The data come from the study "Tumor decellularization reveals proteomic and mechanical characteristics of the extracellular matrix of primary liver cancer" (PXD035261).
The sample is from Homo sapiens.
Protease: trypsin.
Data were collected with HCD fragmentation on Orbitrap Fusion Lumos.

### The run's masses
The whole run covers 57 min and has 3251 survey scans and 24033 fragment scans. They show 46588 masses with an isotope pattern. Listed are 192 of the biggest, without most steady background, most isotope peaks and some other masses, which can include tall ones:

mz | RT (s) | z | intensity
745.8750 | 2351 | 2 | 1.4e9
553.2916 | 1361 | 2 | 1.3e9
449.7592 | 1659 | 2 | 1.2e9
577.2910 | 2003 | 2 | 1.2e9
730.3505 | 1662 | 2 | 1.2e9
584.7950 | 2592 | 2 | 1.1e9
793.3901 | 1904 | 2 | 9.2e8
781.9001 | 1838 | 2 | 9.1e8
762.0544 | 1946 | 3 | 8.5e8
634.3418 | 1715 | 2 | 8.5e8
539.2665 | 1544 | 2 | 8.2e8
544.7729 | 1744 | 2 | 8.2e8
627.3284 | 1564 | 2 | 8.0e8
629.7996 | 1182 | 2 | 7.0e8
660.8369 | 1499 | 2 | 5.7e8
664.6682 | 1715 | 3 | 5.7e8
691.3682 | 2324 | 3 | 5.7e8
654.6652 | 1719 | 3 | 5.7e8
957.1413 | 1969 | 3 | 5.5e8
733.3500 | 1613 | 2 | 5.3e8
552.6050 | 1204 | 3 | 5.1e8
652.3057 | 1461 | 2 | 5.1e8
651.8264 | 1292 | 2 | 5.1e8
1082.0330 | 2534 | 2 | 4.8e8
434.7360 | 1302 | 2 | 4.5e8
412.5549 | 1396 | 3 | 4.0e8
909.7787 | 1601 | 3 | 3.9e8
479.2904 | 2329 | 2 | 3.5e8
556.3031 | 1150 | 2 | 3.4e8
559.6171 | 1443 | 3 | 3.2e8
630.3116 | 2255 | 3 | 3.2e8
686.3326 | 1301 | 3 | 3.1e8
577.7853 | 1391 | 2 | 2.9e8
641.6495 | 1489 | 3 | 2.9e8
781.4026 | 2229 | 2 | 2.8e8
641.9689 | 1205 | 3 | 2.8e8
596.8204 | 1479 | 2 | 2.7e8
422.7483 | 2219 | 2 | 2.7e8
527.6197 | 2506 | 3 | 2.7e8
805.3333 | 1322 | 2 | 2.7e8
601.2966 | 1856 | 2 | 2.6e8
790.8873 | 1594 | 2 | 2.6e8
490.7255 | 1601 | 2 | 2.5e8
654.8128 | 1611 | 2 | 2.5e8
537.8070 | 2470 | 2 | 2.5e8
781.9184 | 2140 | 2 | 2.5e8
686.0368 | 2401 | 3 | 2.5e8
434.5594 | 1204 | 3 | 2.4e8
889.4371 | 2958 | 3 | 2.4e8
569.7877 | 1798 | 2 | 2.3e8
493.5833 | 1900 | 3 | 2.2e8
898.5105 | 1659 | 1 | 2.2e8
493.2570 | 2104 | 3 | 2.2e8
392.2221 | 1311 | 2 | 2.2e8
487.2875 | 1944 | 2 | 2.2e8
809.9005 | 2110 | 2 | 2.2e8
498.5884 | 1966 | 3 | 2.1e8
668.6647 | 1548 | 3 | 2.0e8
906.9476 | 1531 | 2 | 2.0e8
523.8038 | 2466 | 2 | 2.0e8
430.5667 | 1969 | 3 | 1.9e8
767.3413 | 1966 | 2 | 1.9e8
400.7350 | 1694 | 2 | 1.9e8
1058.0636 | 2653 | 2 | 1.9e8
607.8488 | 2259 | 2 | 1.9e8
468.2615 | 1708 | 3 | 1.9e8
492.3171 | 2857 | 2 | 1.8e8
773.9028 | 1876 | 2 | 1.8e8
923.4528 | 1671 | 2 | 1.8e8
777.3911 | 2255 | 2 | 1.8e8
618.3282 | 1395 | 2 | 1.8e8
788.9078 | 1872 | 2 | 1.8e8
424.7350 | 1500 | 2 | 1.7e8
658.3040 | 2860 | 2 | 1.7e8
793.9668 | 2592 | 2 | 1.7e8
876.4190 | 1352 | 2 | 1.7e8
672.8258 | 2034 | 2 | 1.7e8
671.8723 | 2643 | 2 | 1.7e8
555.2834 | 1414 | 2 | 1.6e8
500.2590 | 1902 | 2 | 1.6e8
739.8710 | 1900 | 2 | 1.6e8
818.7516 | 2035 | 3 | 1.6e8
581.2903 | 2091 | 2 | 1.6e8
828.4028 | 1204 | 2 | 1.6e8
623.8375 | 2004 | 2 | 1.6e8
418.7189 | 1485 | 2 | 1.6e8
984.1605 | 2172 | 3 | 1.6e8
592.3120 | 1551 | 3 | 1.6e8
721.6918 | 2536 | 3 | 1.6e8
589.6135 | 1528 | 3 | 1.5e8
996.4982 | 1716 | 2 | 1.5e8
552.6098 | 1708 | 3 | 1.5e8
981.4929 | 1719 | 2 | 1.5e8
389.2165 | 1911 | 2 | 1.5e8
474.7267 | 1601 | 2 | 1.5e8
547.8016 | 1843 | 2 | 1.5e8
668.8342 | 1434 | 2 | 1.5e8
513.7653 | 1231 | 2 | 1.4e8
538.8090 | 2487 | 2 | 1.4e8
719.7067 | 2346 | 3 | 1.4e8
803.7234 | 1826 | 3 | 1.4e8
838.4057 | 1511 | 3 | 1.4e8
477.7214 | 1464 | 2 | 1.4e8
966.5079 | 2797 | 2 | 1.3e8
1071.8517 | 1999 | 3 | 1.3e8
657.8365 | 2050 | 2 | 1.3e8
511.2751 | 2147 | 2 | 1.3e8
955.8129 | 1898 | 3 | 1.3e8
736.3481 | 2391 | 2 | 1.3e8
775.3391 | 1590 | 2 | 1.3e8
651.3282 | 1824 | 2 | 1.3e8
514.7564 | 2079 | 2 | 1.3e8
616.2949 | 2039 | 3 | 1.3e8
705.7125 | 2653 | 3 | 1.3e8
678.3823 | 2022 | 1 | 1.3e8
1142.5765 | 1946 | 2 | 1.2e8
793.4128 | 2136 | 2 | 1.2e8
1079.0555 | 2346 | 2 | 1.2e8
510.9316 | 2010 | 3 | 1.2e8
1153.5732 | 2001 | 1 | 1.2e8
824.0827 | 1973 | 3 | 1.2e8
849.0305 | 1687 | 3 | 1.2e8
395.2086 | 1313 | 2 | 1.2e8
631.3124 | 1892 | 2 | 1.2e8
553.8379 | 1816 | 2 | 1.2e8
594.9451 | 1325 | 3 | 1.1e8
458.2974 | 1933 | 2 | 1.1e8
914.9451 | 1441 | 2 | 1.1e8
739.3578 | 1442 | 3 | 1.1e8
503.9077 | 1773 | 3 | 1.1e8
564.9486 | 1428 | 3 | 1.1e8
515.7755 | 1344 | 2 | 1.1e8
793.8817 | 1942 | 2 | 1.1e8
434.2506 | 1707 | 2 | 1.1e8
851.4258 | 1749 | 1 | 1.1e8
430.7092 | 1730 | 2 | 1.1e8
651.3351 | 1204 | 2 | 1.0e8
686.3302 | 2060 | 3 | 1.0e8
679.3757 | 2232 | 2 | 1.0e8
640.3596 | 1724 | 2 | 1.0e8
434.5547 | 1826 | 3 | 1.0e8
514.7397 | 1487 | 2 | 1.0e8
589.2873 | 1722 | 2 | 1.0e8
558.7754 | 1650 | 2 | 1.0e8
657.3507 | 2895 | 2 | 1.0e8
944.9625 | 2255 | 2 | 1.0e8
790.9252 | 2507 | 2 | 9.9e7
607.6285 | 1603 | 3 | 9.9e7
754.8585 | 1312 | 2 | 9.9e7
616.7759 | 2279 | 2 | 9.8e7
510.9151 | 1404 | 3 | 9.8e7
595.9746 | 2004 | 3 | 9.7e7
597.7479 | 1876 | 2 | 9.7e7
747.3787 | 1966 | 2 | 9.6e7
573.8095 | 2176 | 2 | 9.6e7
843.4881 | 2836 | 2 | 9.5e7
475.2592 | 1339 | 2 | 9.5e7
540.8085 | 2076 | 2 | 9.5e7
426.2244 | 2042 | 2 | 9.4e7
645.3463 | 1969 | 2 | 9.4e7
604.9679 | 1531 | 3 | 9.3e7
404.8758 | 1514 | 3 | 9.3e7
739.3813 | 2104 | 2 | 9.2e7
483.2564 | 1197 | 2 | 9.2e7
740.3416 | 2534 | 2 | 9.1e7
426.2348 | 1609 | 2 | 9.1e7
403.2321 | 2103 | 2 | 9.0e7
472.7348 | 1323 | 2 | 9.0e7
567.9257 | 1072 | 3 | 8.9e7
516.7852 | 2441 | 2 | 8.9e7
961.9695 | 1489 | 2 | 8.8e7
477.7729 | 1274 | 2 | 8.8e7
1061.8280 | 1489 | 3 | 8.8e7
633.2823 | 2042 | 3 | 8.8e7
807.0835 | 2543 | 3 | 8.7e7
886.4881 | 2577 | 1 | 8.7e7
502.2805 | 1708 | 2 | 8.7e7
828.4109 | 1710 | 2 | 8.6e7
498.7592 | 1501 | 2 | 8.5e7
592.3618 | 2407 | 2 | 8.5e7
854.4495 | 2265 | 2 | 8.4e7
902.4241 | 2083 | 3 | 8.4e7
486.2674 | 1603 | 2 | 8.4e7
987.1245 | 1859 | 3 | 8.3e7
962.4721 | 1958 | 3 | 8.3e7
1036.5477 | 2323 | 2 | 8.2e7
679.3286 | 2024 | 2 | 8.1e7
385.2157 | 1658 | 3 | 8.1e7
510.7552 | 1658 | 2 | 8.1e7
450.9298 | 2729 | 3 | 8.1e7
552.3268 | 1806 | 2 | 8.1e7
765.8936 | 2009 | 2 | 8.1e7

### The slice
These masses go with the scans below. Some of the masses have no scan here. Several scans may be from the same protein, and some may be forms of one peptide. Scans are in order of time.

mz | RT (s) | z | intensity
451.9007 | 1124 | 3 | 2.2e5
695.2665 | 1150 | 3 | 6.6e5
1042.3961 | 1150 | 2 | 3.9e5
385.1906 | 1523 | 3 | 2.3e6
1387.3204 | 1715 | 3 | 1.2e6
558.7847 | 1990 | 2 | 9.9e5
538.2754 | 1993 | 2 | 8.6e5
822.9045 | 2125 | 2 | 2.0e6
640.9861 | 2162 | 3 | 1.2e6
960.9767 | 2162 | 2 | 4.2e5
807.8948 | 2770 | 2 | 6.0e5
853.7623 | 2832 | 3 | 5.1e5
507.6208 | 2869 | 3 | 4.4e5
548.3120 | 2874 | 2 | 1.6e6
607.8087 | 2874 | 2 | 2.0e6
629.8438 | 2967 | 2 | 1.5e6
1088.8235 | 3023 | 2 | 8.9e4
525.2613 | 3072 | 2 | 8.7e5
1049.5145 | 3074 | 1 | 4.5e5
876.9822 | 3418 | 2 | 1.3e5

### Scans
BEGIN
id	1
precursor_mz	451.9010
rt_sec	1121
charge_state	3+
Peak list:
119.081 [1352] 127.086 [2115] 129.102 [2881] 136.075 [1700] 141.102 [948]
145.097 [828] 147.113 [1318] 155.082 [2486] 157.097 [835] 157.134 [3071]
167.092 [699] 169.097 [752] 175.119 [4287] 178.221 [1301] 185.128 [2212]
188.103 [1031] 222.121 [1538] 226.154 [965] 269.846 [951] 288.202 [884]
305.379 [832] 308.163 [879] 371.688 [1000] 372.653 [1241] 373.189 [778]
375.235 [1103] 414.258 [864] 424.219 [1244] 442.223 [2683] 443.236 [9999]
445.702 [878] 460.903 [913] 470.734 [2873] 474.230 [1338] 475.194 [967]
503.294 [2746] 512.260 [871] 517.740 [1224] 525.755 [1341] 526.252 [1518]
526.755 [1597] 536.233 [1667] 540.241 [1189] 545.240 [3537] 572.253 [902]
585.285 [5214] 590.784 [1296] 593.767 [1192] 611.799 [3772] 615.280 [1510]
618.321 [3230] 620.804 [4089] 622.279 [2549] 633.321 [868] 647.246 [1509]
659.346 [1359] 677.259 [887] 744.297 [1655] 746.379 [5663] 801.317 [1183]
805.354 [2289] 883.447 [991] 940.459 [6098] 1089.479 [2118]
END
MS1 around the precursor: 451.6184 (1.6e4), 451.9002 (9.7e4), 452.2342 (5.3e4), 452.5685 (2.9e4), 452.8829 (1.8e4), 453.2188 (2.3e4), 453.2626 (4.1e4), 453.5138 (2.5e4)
Plausible peptides:
1. IATQGHQDQSIR (99%)
From: ATP-dependent RNA helicase DDX19A (DDX19A, Q9NUU7) (or a close relative)
Peak annotations: 175.119 y1 +R, 288.202 y2 +I, 375.235 y3 +S, 503.294 y4 +Q, 618.321 y5 +D, 746.379 y6 +Q, 442.223 y7++ +H, 940.459 y8 +G, 470.734 y8++, 585.285 y10++ +TQ, 620.804 y11++ +A, 185.128 b2 +IA, 525.755 y9-H2O++, 526.252 y9-NH3++, 611.799 y11-H2O++, 157.134 a2, 526.755 y9-NH3++ isotope

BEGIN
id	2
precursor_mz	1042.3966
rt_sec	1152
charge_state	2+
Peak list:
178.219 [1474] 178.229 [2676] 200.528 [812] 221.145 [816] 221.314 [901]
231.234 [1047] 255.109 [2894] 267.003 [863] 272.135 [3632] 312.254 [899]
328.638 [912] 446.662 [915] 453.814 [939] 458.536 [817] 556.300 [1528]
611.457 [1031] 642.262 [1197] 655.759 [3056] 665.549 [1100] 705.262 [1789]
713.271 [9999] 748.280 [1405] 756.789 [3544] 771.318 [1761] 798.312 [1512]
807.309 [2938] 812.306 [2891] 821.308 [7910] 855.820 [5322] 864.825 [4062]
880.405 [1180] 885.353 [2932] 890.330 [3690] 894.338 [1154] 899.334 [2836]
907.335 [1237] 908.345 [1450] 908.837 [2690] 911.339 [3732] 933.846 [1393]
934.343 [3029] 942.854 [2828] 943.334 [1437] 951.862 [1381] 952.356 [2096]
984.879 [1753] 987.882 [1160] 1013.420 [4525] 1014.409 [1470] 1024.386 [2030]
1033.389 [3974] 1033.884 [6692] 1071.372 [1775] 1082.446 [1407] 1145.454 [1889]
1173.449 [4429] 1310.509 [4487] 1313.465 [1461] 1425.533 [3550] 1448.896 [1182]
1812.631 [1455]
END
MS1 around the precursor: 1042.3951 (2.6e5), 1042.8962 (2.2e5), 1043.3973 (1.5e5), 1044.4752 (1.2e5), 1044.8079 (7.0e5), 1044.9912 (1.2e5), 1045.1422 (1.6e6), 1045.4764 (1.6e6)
Plausible peptides:
1. DRPC(cam)QNGGQC(cam)HDSESSSY (99%)
From: Basement membrane-specific heparan sulfate proteoglycan core protein (HSPG2, P98160)
Peak annotations: 911.339 y8, 1071.372 y9 +C(cam), 1313.465 y12 +GGQ, 984.879 y17++, 272.135 b2 +DR, 771.318 b6, 885.353 b8 +GG, 1013.420 b9 +Q, 1173.449 b10 +C(cam), 1310.509 b11 +H, 655.759 b11++, 1425.533 b12 +D, 713.271 b12++, 756.789 b13++ +S, 821.308 b14++ +E, 864.825 b15++ +S, 908.345 b16++ +S, 951.862 b17++ +S, 705.262 y13-H2O++, 255.109 b2-NH3, 748.280 b13-NH3++, 812.306 b14-H2O++, 855.820 b15-H2O++, 899.334 b16-H2O++, 942.854 b17-H2O++, 943.334 b17-NH3++, 1145.454 a10, 1033.389 parent-H2O++, 1033.884 parent-NH3++, 952.356 b17++ isotope

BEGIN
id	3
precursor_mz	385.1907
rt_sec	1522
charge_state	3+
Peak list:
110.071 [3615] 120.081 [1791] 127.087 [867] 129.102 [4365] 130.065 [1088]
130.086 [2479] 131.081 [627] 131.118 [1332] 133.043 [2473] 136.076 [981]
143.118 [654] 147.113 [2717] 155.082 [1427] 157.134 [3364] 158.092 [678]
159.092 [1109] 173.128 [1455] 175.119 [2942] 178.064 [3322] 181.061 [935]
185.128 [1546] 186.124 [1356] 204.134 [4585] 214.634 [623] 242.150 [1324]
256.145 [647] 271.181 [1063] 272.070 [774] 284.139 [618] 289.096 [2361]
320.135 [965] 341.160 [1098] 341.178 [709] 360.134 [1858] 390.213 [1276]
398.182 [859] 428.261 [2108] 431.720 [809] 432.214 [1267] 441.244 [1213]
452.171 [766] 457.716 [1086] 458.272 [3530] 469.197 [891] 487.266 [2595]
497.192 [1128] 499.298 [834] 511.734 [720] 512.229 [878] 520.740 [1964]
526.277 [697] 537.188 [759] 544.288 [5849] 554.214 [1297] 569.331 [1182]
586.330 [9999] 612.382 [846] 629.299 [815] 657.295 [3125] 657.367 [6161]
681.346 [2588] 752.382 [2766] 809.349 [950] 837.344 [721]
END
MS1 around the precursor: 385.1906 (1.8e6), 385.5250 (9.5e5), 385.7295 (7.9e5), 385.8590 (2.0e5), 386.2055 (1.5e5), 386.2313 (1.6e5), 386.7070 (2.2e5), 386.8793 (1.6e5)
Plausible peptides:
1. IC(cam)QAHGPWGK (99%)
From: Basement membrane-specific heparan sulfate proteoglycan core protein (HSPG2, P98160)
Peak annotations: 147.113 y1 +K, 204.134 y2 +G, 390.213 y3 +W, 487.266 y4 +P, 544.288 y5 +G, 681.346 y6 +H, 341.178 y6++, 752.382 y7 +A, 520.740 y9++ +C(cam)Q, 129.102 y1-H2O, 130.086 y1-NH3, 186.124 y2-H2O, 432.214 y8-NH3++, 512.229 y9-NH3++, 341.160 internal GPW, 360.134 internal C(cam)QA, 398.182 internal GPWG, 497.192 internal C(cam)QAH, 110.071 immonium H, 133.043 immonium C(cam), 159.092 immonium W

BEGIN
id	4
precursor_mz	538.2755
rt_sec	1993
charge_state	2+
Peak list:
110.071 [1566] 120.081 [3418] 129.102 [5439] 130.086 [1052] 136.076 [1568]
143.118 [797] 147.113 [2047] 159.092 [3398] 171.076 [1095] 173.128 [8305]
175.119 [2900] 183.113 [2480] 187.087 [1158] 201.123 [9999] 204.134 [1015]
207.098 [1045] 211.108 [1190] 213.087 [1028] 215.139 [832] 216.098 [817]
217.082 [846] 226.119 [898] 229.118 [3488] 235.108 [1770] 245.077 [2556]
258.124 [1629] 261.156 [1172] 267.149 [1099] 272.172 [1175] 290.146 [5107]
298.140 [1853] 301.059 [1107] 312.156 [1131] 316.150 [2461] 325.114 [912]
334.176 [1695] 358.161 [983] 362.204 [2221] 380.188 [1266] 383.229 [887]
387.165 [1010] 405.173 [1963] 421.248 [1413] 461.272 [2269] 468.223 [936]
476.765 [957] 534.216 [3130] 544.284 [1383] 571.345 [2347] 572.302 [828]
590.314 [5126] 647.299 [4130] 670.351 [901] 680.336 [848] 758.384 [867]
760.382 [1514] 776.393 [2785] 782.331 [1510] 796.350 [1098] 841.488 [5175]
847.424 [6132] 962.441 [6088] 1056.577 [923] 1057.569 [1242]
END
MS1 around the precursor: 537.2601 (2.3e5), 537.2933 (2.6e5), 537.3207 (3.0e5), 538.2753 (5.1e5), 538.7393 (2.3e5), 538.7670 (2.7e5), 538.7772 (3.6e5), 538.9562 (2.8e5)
Plausible peptides:
1. EVAWEVTNK (99%)
From: Glycogen [starch] synthase, liver (GYS2, P54840)
Peak annotations: 147.113 y1 +K, 261.156 y2 +N, 362.204 y3 +T, 461.272 y4 +V, 590.314 y5 +E, 776.393 y6 +W, 847.424 y7 +A, 229.118 b2 +EV, 129.102 y1-H2O, 130.086 y1-NH3, 572.302 y5-H2O, 758.384 y6-H2O, 380.188 y6-NH3++, 211.108 b2-H2O, 468.223 b4-H2O, 201.123 a2, 387.165 internal AWE, 159.092 immonium W

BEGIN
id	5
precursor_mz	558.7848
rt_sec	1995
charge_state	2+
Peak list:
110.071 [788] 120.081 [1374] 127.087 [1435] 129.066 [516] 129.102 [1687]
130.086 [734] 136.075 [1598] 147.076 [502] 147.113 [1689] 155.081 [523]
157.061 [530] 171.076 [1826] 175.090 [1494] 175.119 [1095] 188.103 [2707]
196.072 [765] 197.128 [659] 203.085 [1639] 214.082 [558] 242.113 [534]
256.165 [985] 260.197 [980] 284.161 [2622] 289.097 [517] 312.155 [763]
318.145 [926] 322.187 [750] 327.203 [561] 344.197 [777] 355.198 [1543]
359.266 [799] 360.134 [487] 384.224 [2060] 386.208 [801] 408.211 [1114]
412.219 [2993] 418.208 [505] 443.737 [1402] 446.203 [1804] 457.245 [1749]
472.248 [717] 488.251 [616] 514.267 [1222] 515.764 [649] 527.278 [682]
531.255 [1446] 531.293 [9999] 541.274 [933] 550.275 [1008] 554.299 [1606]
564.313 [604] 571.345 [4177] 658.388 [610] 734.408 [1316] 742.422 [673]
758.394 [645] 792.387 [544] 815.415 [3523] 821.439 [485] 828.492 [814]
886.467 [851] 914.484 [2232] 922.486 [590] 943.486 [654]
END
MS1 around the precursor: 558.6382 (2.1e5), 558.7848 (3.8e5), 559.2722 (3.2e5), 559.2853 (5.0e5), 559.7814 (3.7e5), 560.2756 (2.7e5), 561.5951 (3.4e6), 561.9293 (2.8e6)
Plausible peptides:
1. AMVGGHLEFR (99%)
From: Basement membrane-specific heparan sulfate proteoglycan core protein (HSPG2, P98160)
Peak annotations: 175.119 y1 +R, 322.187 y2 +F, 564.313 y4 +LE, 758.394 y6 +GH, 815.415 y7 +G, 408.211 y7++, 914.484 y8 +V, 203.085 b2 +AM, 175.090 a2, 550.275 parent-NH3++, 110.071 immonium H, 120.081 immonium F

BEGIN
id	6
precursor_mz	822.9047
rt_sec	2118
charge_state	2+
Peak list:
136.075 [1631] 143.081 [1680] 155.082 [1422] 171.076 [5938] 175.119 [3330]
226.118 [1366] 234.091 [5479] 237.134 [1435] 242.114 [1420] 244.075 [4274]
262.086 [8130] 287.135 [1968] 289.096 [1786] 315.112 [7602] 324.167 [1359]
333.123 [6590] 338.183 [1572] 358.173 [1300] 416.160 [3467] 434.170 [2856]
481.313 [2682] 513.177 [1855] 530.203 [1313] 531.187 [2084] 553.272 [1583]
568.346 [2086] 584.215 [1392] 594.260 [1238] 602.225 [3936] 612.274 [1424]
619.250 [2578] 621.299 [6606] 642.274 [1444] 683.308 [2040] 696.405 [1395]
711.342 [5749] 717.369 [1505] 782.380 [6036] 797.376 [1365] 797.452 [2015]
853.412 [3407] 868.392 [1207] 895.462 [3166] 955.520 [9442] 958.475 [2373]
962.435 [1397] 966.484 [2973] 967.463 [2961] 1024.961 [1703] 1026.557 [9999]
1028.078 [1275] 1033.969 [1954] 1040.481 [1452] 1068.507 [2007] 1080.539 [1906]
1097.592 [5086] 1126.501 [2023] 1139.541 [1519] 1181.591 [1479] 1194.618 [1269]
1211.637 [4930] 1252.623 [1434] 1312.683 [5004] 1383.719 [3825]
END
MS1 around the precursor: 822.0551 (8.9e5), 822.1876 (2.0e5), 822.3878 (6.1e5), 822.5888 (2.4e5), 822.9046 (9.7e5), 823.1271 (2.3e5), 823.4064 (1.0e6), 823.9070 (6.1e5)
Plausible peptides:
1. C(cam)TATNAAGTTQSHVLL (99%)
From: Basement membrane-specific heparan sulfate proteoglycan core protein (HSPG2, P98160)
Peak annotations: 481.313 y4, 568.346 y5 +S, 696.405 y6 +Q, 797.452 y7 +T, 955.520 y9 +GT, 1026.557 y10 +A, 1097.592 y11 +A, 1211.637 y12 +N, 1312.683 y13 +T, 1383.719 y14 +A, 262.086 b2 +C(cam)T, 333.123 b3 +A, 434.170 b4 +T, 619.250 b6 +NA, 1194.618 y12-NH3, 244.075 b2-H2O, 315.112 b3-H2O, 416.160 b4-H2O, 530.203 b5-H2O, 531.187 b5-NH3, 602.225 b6-NH3, 642.274 b13-H2O++, 234.091 a2, 143.081 internal AA, 237.134 internal HV, 287.135 internal ATN, 324.167 internal SHV, 358.173 internal ATNA

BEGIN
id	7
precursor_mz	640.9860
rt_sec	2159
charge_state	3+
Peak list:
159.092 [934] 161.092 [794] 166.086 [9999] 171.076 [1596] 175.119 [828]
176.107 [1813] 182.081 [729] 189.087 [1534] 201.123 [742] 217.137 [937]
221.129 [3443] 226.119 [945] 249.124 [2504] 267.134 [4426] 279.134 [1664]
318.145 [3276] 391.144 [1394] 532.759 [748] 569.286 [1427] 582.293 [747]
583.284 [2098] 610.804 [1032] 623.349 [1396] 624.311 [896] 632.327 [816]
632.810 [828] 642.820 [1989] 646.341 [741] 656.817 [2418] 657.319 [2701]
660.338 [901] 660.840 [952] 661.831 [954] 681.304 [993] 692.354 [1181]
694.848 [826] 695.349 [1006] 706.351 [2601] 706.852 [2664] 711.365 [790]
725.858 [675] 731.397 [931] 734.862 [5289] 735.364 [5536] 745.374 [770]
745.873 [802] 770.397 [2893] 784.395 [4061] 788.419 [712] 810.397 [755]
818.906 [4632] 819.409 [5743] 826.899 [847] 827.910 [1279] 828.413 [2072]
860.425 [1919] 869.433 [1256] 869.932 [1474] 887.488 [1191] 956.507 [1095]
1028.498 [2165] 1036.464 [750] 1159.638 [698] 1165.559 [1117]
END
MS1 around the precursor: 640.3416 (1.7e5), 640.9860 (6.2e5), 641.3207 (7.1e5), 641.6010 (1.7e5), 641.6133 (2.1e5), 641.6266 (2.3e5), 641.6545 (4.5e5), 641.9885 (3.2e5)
Plausible peptides:
1. FTC(cam)SGKPIHHFVGVSTF (99%)
From: Alcohol dehydrogenase 1C (ADH1C, P00326)
Peak annotations: 166.086 y1 +F, 267.134 y2 +T, 249.124 b2 +FT, 681.304 b6, 1028.498 b9 +PIH, 1165.559 b10 +H, 583.284 b10++, 656.817 b11++ +F, 706.351 b12++ +V, 734.862 b13++ +G, 784.395 b14++ +V, 827.910 b15++ +S, 391.144 b3-H2O, 725.858 b13-H2O++, 818.906 b15-H2O++, 869.433 b16-H2O++, 221.129 a2, 161.092 internal ST-CO, 171.076 internal ST-H2O, 189.087 internal ST, 632.327 internal PIHHF, 731.397 internal PIHHFV, 657.319 b11++ isotope, 706.852 b12++ isotope, 735.364 b13++ isotope, 819.409 b15-H2O++ isotope, 828.413 b15++ isotope, 869.932 b16-H2O++ isotope

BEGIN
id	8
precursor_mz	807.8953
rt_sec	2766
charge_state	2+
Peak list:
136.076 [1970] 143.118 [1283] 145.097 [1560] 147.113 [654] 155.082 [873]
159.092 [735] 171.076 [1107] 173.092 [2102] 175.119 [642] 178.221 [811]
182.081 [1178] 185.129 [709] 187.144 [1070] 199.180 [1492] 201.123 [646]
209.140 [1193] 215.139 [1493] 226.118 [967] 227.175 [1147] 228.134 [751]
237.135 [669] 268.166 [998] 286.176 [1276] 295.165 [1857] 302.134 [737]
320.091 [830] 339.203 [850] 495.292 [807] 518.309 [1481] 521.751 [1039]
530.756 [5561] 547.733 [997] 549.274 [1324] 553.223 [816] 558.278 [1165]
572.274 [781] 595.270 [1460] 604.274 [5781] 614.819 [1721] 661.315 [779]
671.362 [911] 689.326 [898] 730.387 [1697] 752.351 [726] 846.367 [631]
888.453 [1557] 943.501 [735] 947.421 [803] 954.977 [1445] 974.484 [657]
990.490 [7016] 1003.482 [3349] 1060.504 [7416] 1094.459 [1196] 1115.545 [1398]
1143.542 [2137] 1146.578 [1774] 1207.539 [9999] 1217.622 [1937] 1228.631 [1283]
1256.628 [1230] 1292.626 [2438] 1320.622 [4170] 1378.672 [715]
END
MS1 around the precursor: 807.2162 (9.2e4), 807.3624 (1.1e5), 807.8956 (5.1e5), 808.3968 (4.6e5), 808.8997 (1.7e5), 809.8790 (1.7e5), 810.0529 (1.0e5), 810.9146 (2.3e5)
Plausible peptides:
1. ITFRPDSADGM(ox)LLY (99%)
From: Basement membrane-specific heparan sulfate proteoglycan core protein (HSPG2, P98160)
Peak annotations: 182.081 y1 +Y, 295.165 y2 +L, 215.139 b2 +IT, 518.309 b4 +FR, 730.387 b6 +PD, 888.453 b8 +SA, 1003.482 b9 +D, 1060.504 b10 +G, 530.756 b10++, 1207.539 b11 +M(ox), 604.274 b11++, 1320.622 b12 +L, 521.751 b10-H2O++, 1143.542 b11-CH4SO, 595.270 b11-H2O++, 1256.628 b12-CH4SO, 187.144 a2, 1292.626 a12, 199.180 internal LL-CO, 227.175 internal LL, 320.091 internal DGM(ox), 136.076 immonium Y

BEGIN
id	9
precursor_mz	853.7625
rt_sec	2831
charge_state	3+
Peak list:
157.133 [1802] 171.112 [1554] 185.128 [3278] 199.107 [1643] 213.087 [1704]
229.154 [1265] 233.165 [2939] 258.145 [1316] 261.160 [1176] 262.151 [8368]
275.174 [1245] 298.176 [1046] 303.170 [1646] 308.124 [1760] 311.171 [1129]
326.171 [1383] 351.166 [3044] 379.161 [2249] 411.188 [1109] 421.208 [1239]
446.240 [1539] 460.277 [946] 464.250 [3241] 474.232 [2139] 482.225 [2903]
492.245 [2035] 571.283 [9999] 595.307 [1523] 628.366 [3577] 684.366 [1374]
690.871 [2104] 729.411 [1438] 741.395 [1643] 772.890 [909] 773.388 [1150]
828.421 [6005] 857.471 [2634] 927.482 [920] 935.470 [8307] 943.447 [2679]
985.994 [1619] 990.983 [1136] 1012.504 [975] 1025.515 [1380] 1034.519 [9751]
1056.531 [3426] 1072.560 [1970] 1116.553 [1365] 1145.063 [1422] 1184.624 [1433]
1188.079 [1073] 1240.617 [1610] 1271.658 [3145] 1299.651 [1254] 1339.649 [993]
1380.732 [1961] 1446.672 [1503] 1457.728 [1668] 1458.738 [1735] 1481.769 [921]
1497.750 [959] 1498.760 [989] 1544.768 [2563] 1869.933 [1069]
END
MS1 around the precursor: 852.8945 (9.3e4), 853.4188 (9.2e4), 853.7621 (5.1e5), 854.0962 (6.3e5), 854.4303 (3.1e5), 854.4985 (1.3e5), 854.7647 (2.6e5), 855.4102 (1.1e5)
Plausible peptides:
1. IASGYPTPDISWSKLDGSLPPDSR (99%)
From: Basement membrane-specific heparan sulfate proteoglycan core protein (HSPG2, P98160)
Peak annotations: 262.151 y2 +SR, 474.232 y4 +PD, 571.283 y5 +P, 684.366 y6 +L, 828.421 y8 +GS, 943.447 y9 +D, 1056.531 y10 +L, 1184.624 y11 +K, 1271.658 y12 +S, 1457.728 y13 +W, 1544.768 y14 +S, 772.890 y14++, 1869.933 y17 +PDI, 935.470 y17++, 985.994 y18++ +T, 1034.519 y19++ +P, 1188.079 y22++ +SGY, 185.128 b2 +IA, 492.245 b5 +SGY, 1025.515 y19-H2O++, 311.171 b4-H2O, 157.133 a2, 464.250 a5, 171.112 internal PT-CO, 199.107 internal PT, 213.087 internal PD, 258.145 internal GSL, 298.176 internal SLP, 308.124 internal SGY, 326.171 internal PDI, 379.161 internal ASGY, 411.188 internal PTPD, 773.388 y14++ isotope, 1458.738 y13 isotope

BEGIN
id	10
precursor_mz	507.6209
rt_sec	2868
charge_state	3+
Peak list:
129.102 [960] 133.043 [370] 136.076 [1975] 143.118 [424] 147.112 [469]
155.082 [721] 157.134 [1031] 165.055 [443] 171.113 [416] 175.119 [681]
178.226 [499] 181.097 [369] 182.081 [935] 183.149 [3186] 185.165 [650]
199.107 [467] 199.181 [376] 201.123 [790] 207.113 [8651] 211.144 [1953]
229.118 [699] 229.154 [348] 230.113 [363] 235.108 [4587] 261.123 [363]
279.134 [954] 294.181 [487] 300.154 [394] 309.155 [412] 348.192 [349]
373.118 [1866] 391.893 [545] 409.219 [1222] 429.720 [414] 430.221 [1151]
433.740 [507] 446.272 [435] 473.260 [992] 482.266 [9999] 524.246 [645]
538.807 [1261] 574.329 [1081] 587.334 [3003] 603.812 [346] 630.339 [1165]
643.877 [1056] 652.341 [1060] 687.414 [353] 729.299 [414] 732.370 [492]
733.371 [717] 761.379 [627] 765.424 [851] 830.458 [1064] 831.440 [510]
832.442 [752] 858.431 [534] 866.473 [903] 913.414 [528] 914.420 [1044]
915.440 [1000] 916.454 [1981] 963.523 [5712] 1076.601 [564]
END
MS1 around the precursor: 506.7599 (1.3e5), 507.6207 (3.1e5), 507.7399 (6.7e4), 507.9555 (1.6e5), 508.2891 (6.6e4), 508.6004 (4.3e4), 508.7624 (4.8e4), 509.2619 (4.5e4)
Plausible peptides:
1. SFLPLPTIKDAYR (99%)
From: Basement membrane-specific heparan sulfate proteoglycan core protein (HSPG2, P98160)
Peak annotations: 175.119 y1 +R, 409.219 y3 +AY, 524.246 y4 +D, 652.341 y5 +K, 765.424 y6 +I, 866.473 y7 +T, 433.740 y7++, 963.523 y8 +P, 482.266 y8++, 1076.601 y9 +L, 538.807 y9++, 587.334 y10++ +P, 391.893 y10+++, 643.877 y11++ +L, 235.108 b2 +SF, 348.192 b3 +L, 473.260 y8-H2O++, 207.113 a2, 171.113 internal PT-CO, 181.097 internal PT-H2O, 183.149 internal LP-CO, 199.107 internal PT, 211.144 internal LP, 136.076 immonium Y

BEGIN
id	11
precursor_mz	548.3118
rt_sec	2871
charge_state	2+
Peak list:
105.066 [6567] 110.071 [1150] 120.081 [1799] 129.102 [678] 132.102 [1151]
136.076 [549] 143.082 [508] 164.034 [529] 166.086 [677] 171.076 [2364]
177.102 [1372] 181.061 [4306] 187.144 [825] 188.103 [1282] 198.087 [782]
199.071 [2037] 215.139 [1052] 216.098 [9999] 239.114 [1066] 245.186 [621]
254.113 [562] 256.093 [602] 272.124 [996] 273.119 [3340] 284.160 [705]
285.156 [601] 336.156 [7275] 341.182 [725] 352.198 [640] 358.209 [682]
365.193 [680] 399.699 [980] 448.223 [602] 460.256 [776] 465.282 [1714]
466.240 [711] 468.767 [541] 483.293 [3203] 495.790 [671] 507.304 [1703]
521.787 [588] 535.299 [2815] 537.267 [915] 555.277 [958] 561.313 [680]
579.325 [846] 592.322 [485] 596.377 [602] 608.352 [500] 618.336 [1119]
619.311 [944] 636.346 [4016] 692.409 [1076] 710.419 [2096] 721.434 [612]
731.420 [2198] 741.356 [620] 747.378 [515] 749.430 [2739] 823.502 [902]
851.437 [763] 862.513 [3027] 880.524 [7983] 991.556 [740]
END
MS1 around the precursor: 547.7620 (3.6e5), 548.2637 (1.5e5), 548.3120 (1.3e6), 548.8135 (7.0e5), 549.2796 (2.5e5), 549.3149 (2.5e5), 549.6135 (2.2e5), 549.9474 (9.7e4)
Plausible peptides:
1. SQGLNLHTLL (99%)
From: Basement membrane-specific heparan sulfate proteoglycan core protein (HSPG2, P98160)
Peak annotations: 132.102 y1 +L, 245.186 y2 +L, 483.293 y4 +HT, 596.377 y5 +L, 710.419 y6 +N, 823.502 y7 +L, 880.524 y8 +G, 216.098 b2 +SQ, 273.119 b3 +G, 851.437 b8, 465.282 y4-H2O, 692.409 y6-H2O, 862.513 y8-H2O, 991.556 y9-NH3, 495.790 y9-H2O++, 198.087 b2-H2O, 199.071 b2-NH3, 256.093 b3-NH3, 188.103 a2, 187.144 internal TL-CO, 215.139 internal TL, 239.114 internal HT, 285.156 internal GLN, 352.198 internal LHT, 365.193 internal NLH, 466.240 internal NLHT, 110.071 immonium H

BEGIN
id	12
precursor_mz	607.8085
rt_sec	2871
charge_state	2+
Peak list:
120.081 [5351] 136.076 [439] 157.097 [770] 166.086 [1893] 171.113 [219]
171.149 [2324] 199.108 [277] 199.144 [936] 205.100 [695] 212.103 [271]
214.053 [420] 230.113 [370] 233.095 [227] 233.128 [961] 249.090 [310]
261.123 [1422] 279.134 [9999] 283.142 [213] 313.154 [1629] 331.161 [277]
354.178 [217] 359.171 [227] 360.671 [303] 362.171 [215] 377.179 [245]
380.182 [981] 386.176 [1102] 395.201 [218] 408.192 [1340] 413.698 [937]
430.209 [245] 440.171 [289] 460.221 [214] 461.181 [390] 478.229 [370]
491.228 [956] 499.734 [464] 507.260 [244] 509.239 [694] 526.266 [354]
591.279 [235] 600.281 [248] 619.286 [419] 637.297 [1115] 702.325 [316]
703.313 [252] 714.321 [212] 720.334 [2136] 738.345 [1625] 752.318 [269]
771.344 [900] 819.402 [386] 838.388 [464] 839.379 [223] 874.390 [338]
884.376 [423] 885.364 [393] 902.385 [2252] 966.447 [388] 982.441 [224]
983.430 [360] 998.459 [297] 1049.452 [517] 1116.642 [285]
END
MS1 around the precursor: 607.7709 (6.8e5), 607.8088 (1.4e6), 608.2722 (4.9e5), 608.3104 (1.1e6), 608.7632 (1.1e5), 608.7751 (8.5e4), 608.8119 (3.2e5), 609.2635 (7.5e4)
Plausible peptides:
1. VVPYFTQTPY (35%)
2. something unlisted (65%)
From: Basement membrane-specific heparan sulfate proteoglycan core protein (HSPG2, P98160), if the peptide is right
Peak annotations: 279.134 y2 +PY, 380.182 y3 +T, 199.144 b2 +VV, 261.123 y2-H2O, 362.171 y3-H2O, 591.279 y5-H2O, 738.345 y6-H2O, 902.385 y7-NH3, 998.459 y8-H2O, 171.149 a2, 171.113 internal TP-CO, 199.108 internal TP, 212.103 internal TQ-H2O, 230.113 internal TQ, 331.161 internal TQT, 408.192 internal PYF, 478.229 internal FTQT, 507.260 internal VPYF, 509.239 internal PYFT, 637.297 internal PYFTQ, 120.081 immonium F, 136.076 immonium Y

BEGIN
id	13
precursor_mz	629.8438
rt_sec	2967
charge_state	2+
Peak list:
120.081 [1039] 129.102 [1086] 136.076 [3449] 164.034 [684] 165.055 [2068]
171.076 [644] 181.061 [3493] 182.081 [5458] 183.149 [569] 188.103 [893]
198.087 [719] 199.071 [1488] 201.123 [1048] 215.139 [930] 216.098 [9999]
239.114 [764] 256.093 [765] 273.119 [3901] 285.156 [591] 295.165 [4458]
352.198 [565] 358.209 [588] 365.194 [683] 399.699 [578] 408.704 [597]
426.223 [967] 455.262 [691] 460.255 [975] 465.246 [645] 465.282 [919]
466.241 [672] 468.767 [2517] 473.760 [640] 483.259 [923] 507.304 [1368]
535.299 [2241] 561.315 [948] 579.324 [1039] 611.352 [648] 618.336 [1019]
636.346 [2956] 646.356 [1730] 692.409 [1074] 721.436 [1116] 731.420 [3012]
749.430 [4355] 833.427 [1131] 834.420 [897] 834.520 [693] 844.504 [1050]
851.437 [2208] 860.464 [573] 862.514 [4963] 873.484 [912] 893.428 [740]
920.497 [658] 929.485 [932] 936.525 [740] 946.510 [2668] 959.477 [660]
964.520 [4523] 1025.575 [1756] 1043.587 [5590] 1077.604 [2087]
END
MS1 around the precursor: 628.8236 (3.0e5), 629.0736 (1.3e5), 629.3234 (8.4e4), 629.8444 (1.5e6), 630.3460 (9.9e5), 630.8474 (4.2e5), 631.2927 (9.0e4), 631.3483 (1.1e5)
Relative to scan 11, this peptide measures about 163.06 Da heavier. Recurring here: scan 11's b2, b3 and b8. Moved by the same mass: scan 11's y1 to 295.165 (y2 here), y4 to 646.356 (y5 here), y6 to 873.484 (y7 here), y8 to 1043.587 (y9 here).
Plausible peptides:
1. SQGLNLHTLLY (99%)
From: Basement membrane-specific heparan sulfate proteoglycan core protein (HSPG2, P98160)
Peak annotations: 182.081 y1 +Y, 295.165 y2 +L, 646.356 y5 +HTL, 873.484 y7 +NL, 1043.587 y9 +GL, 216.098 b2 +SQ, 273.119 b3 +G, 851.437 b8, 426.223 b8++, 964.520 b9 +L, 1077.604 b10 +L, 1025.575 y9-H2O, 198.087 b2-H2O, 199.071 b2-NH3, 256.093 b3-NH3, 833.427 b8-H2O, 946.510 b9-H2O, 473.760 b9-H2O++, 188.103 a2, 936.525 a9, 215.139 internal TL, 239.114 internal HT, 285.156 internal GLN, 352.198 internal LHT, 365.194 internal NLH, 465.282 internal LHTL, 466.241 internal NLHT, 136.076 immonium Y

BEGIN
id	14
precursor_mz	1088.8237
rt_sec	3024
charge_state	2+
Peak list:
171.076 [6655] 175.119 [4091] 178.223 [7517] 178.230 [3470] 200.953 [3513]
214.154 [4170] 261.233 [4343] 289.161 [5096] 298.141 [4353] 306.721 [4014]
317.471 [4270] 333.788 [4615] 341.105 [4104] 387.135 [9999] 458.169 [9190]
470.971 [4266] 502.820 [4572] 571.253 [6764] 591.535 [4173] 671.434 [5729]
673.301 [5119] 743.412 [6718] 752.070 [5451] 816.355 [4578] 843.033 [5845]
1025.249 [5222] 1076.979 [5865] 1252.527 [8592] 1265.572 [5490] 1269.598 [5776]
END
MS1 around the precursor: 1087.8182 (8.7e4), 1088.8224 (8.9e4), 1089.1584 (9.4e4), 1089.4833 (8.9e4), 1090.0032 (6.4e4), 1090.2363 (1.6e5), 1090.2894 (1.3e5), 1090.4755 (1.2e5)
Plausible peptides: not identified

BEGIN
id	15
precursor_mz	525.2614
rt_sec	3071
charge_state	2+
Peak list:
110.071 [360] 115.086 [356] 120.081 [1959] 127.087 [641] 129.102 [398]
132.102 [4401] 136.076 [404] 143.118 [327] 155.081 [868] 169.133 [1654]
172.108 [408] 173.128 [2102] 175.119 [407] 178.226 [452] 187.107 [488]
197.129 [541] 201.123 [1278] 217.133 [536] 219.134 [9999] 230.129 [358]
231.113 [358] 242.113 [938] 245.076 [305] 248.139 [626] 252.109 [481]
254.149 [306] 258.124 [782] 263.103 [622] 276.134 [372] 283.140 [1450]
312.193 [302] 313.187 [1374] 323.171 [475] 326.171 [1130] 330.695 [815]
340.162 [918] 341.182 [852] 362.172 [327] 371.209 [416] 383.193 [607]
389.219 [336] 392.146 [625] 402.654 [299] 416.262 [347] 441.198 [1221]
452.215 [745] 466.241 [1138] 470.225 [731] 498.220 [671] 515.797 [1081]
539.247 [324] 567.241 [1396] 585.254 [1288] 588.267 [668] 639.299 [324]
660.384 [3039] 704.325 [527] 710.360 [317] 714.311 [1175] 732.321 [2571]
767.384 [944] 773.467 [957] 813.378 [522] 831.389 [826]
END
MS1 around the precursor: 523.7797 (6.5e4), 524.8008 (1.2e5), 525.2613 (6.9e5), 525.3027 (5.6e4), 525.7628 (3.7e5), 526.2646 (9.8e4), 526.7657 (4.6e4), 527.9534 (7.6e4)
Plausible peptides:
1. SGPVEDFVSL (99%)
From: Basement membrane-specific heparan sulfate proteoglycan core protein (HSPG2, P98160)
Peak annotations: 132.102 y1 +L, 219.134 y2 +S, 242.113 b3 +SGP, 341.182 b4 +V, 470.225 b5 +E, 585.254 b6 +D, 732.321 b7 +F, 831.389 b8 +V, 201.123 y2-H2O, 323.171 b4-H2O, 452.215 b5-H2O, 567.241 b6-H2O, 714.311 b7-H2O, 813.378 b8-H2O, 313.187 a4, 704.325 a7, 127.087 internal GP-CO, 155.081 internal GP, 169.133 internal PV-CO, 187.107 internal VS, 197.129 internal PV, 245.076 internal ED, 254.149 internal GPV, 263.103 internal DF, 326.171 internal PVE, 362.172 internal DFV, 383.193 internal GPVE, 392.146 internal EDF, 441.198 internal PVED, 588.267 internal PVEDF, 120.081 immonium F

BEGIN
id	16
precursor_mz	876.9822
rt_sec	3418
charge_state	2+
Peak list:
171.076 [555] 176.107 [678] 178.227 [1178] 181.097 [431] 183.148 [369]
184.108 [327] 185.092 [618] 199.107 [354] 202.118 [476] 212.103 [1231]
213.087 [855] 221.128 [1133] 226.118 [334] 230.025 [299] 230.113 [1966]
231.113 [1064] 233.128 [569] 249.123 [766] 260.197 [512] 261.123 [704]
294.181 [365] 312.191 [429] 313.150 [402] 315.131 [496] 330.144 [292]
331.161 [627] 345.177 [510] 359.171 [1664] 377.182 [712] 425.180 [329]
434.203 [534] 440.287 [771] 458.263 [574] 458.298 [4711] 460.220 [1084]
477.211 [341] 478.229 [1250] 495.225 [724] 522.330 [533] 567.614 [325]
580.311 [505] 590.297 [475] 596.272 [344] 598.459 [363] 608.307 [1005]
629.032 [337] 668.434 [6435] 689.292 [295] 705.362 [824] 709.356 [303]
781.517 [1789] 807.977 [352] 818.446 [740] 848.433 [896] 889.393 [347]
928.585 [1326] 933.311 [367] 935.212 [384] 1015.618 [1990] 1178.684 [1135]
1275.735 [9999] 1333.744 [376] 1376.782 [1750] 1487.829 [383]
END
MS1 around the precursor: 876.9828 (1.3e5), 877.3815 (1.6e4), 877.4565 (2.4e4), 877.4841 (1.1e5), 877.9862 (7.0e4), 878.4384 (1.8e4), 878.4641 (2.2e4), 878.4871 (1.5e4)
Plausible peptides:
1. FTQTPYSFLPLPTIK (99%)
From: Basement membrane-specific heparan sulfate proteoglycan core protein (HSPG2, P98160)
Peak annotations: 260.197 y2 +IK, 458.298 y4 +PT, 668.434 y6 +PL, 781.517 y7 +L, 928.585 y8 +F, 1015.618 y9 +S, 1178.684 y10 +Y, 1275.735 y11 +P, 1376.782 y12 +T, 249.123 b2 +FT, 377.182 b3 +Q, 478.229 b4 +T, 440.287 y4-H2O, 231.113 b2-H2O, 359.171 b3-H2O, 460.220 b4-H2O, 221.128 a2, 181.097 internal TP-H2O, 199.107 internal TP, 202.118 internal TQ-CO, 212.103 internal TQ-H2O, 230.113 internal TQ, 233.128 internal PY-CO, 261.123 internal PY, 294.181 internal LPT-H2O, 312.191 internal LPT, 313.150 internal TQT-H2O, 331.161 internal TQT, 495.225 internal PYSF, 522.330 internal PLPTI, 608.307 internal PYSFL, 705.362 internal PYSFLP

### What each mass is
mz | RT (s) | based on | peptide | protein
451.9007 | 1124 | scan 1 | IATQGHQDQSIR | DDX19A (or a close relative)
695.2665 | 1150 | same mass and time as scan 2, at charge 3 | DRPC(cam)QNGGQC(cam)HDSESSSY | HSPG2
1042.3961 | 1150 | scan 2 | DRPC(cam)QNGGQC(cam)HDSESSSY | HSPG2
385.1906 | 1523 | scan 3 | IC(cam)QAHGPWGK | HSPG2
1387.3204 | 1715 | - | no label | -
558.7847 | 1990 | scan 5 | AMVGGHLEFR | HSPG2
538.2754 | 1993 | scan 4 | EVAWEVTNK | GYS2
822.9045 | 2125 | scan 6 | C(cam)TATNAAGTTQSHVLL | HSPG2
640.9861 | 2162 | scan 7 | FTC(cam)SGKPIHHFVGVSTF | ADH1C
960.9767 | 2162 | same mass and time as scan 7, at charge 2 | FTC(cam)SGKPIHHFVGVSTF | ADH1C
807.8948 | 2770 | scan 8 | ITFRPDSADGM(ox)LLY | HSPG2
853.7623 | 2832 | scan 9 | IASGYPTPDISWSKLDGSLPPDSR | HSPG2
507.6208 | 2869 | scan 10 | SFLPLPTIKDAYR | HSPG2
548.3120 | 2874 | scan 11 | SQGLNLHTLL | HSPG2
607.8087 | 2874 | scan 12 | VVPYFTQTPY (only a guess) | HSPG2, if the peptide is right
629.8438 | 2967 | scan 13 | SQGLNLHTLLY | HSPG2
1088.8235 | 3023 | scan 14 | no label | -
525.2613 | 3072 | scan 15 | SGPVEDFVSL | HSPG2
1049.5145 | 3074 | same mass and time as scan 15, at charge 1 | SGPVEDFVSL | HSPG2
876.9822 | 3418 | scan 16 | FTQTPYSFLPLPTIK | HSPG2

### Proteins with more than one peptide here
- Scans 2, 3, 5, 6, 8, 9, 10, 11, 13, 15 and 16: 11 peptides of Basement membrane-specific heparan sulfate proteoglycan core protein (HSPG2, P98160). These scans cover residues 3465-3474, 3555-3570, 3597-3620, 3666-3684, 3690-3703, 3850-3867, 3973-3992 and 4043-4053 of its 4391 residues. Scan 12 may belong here too.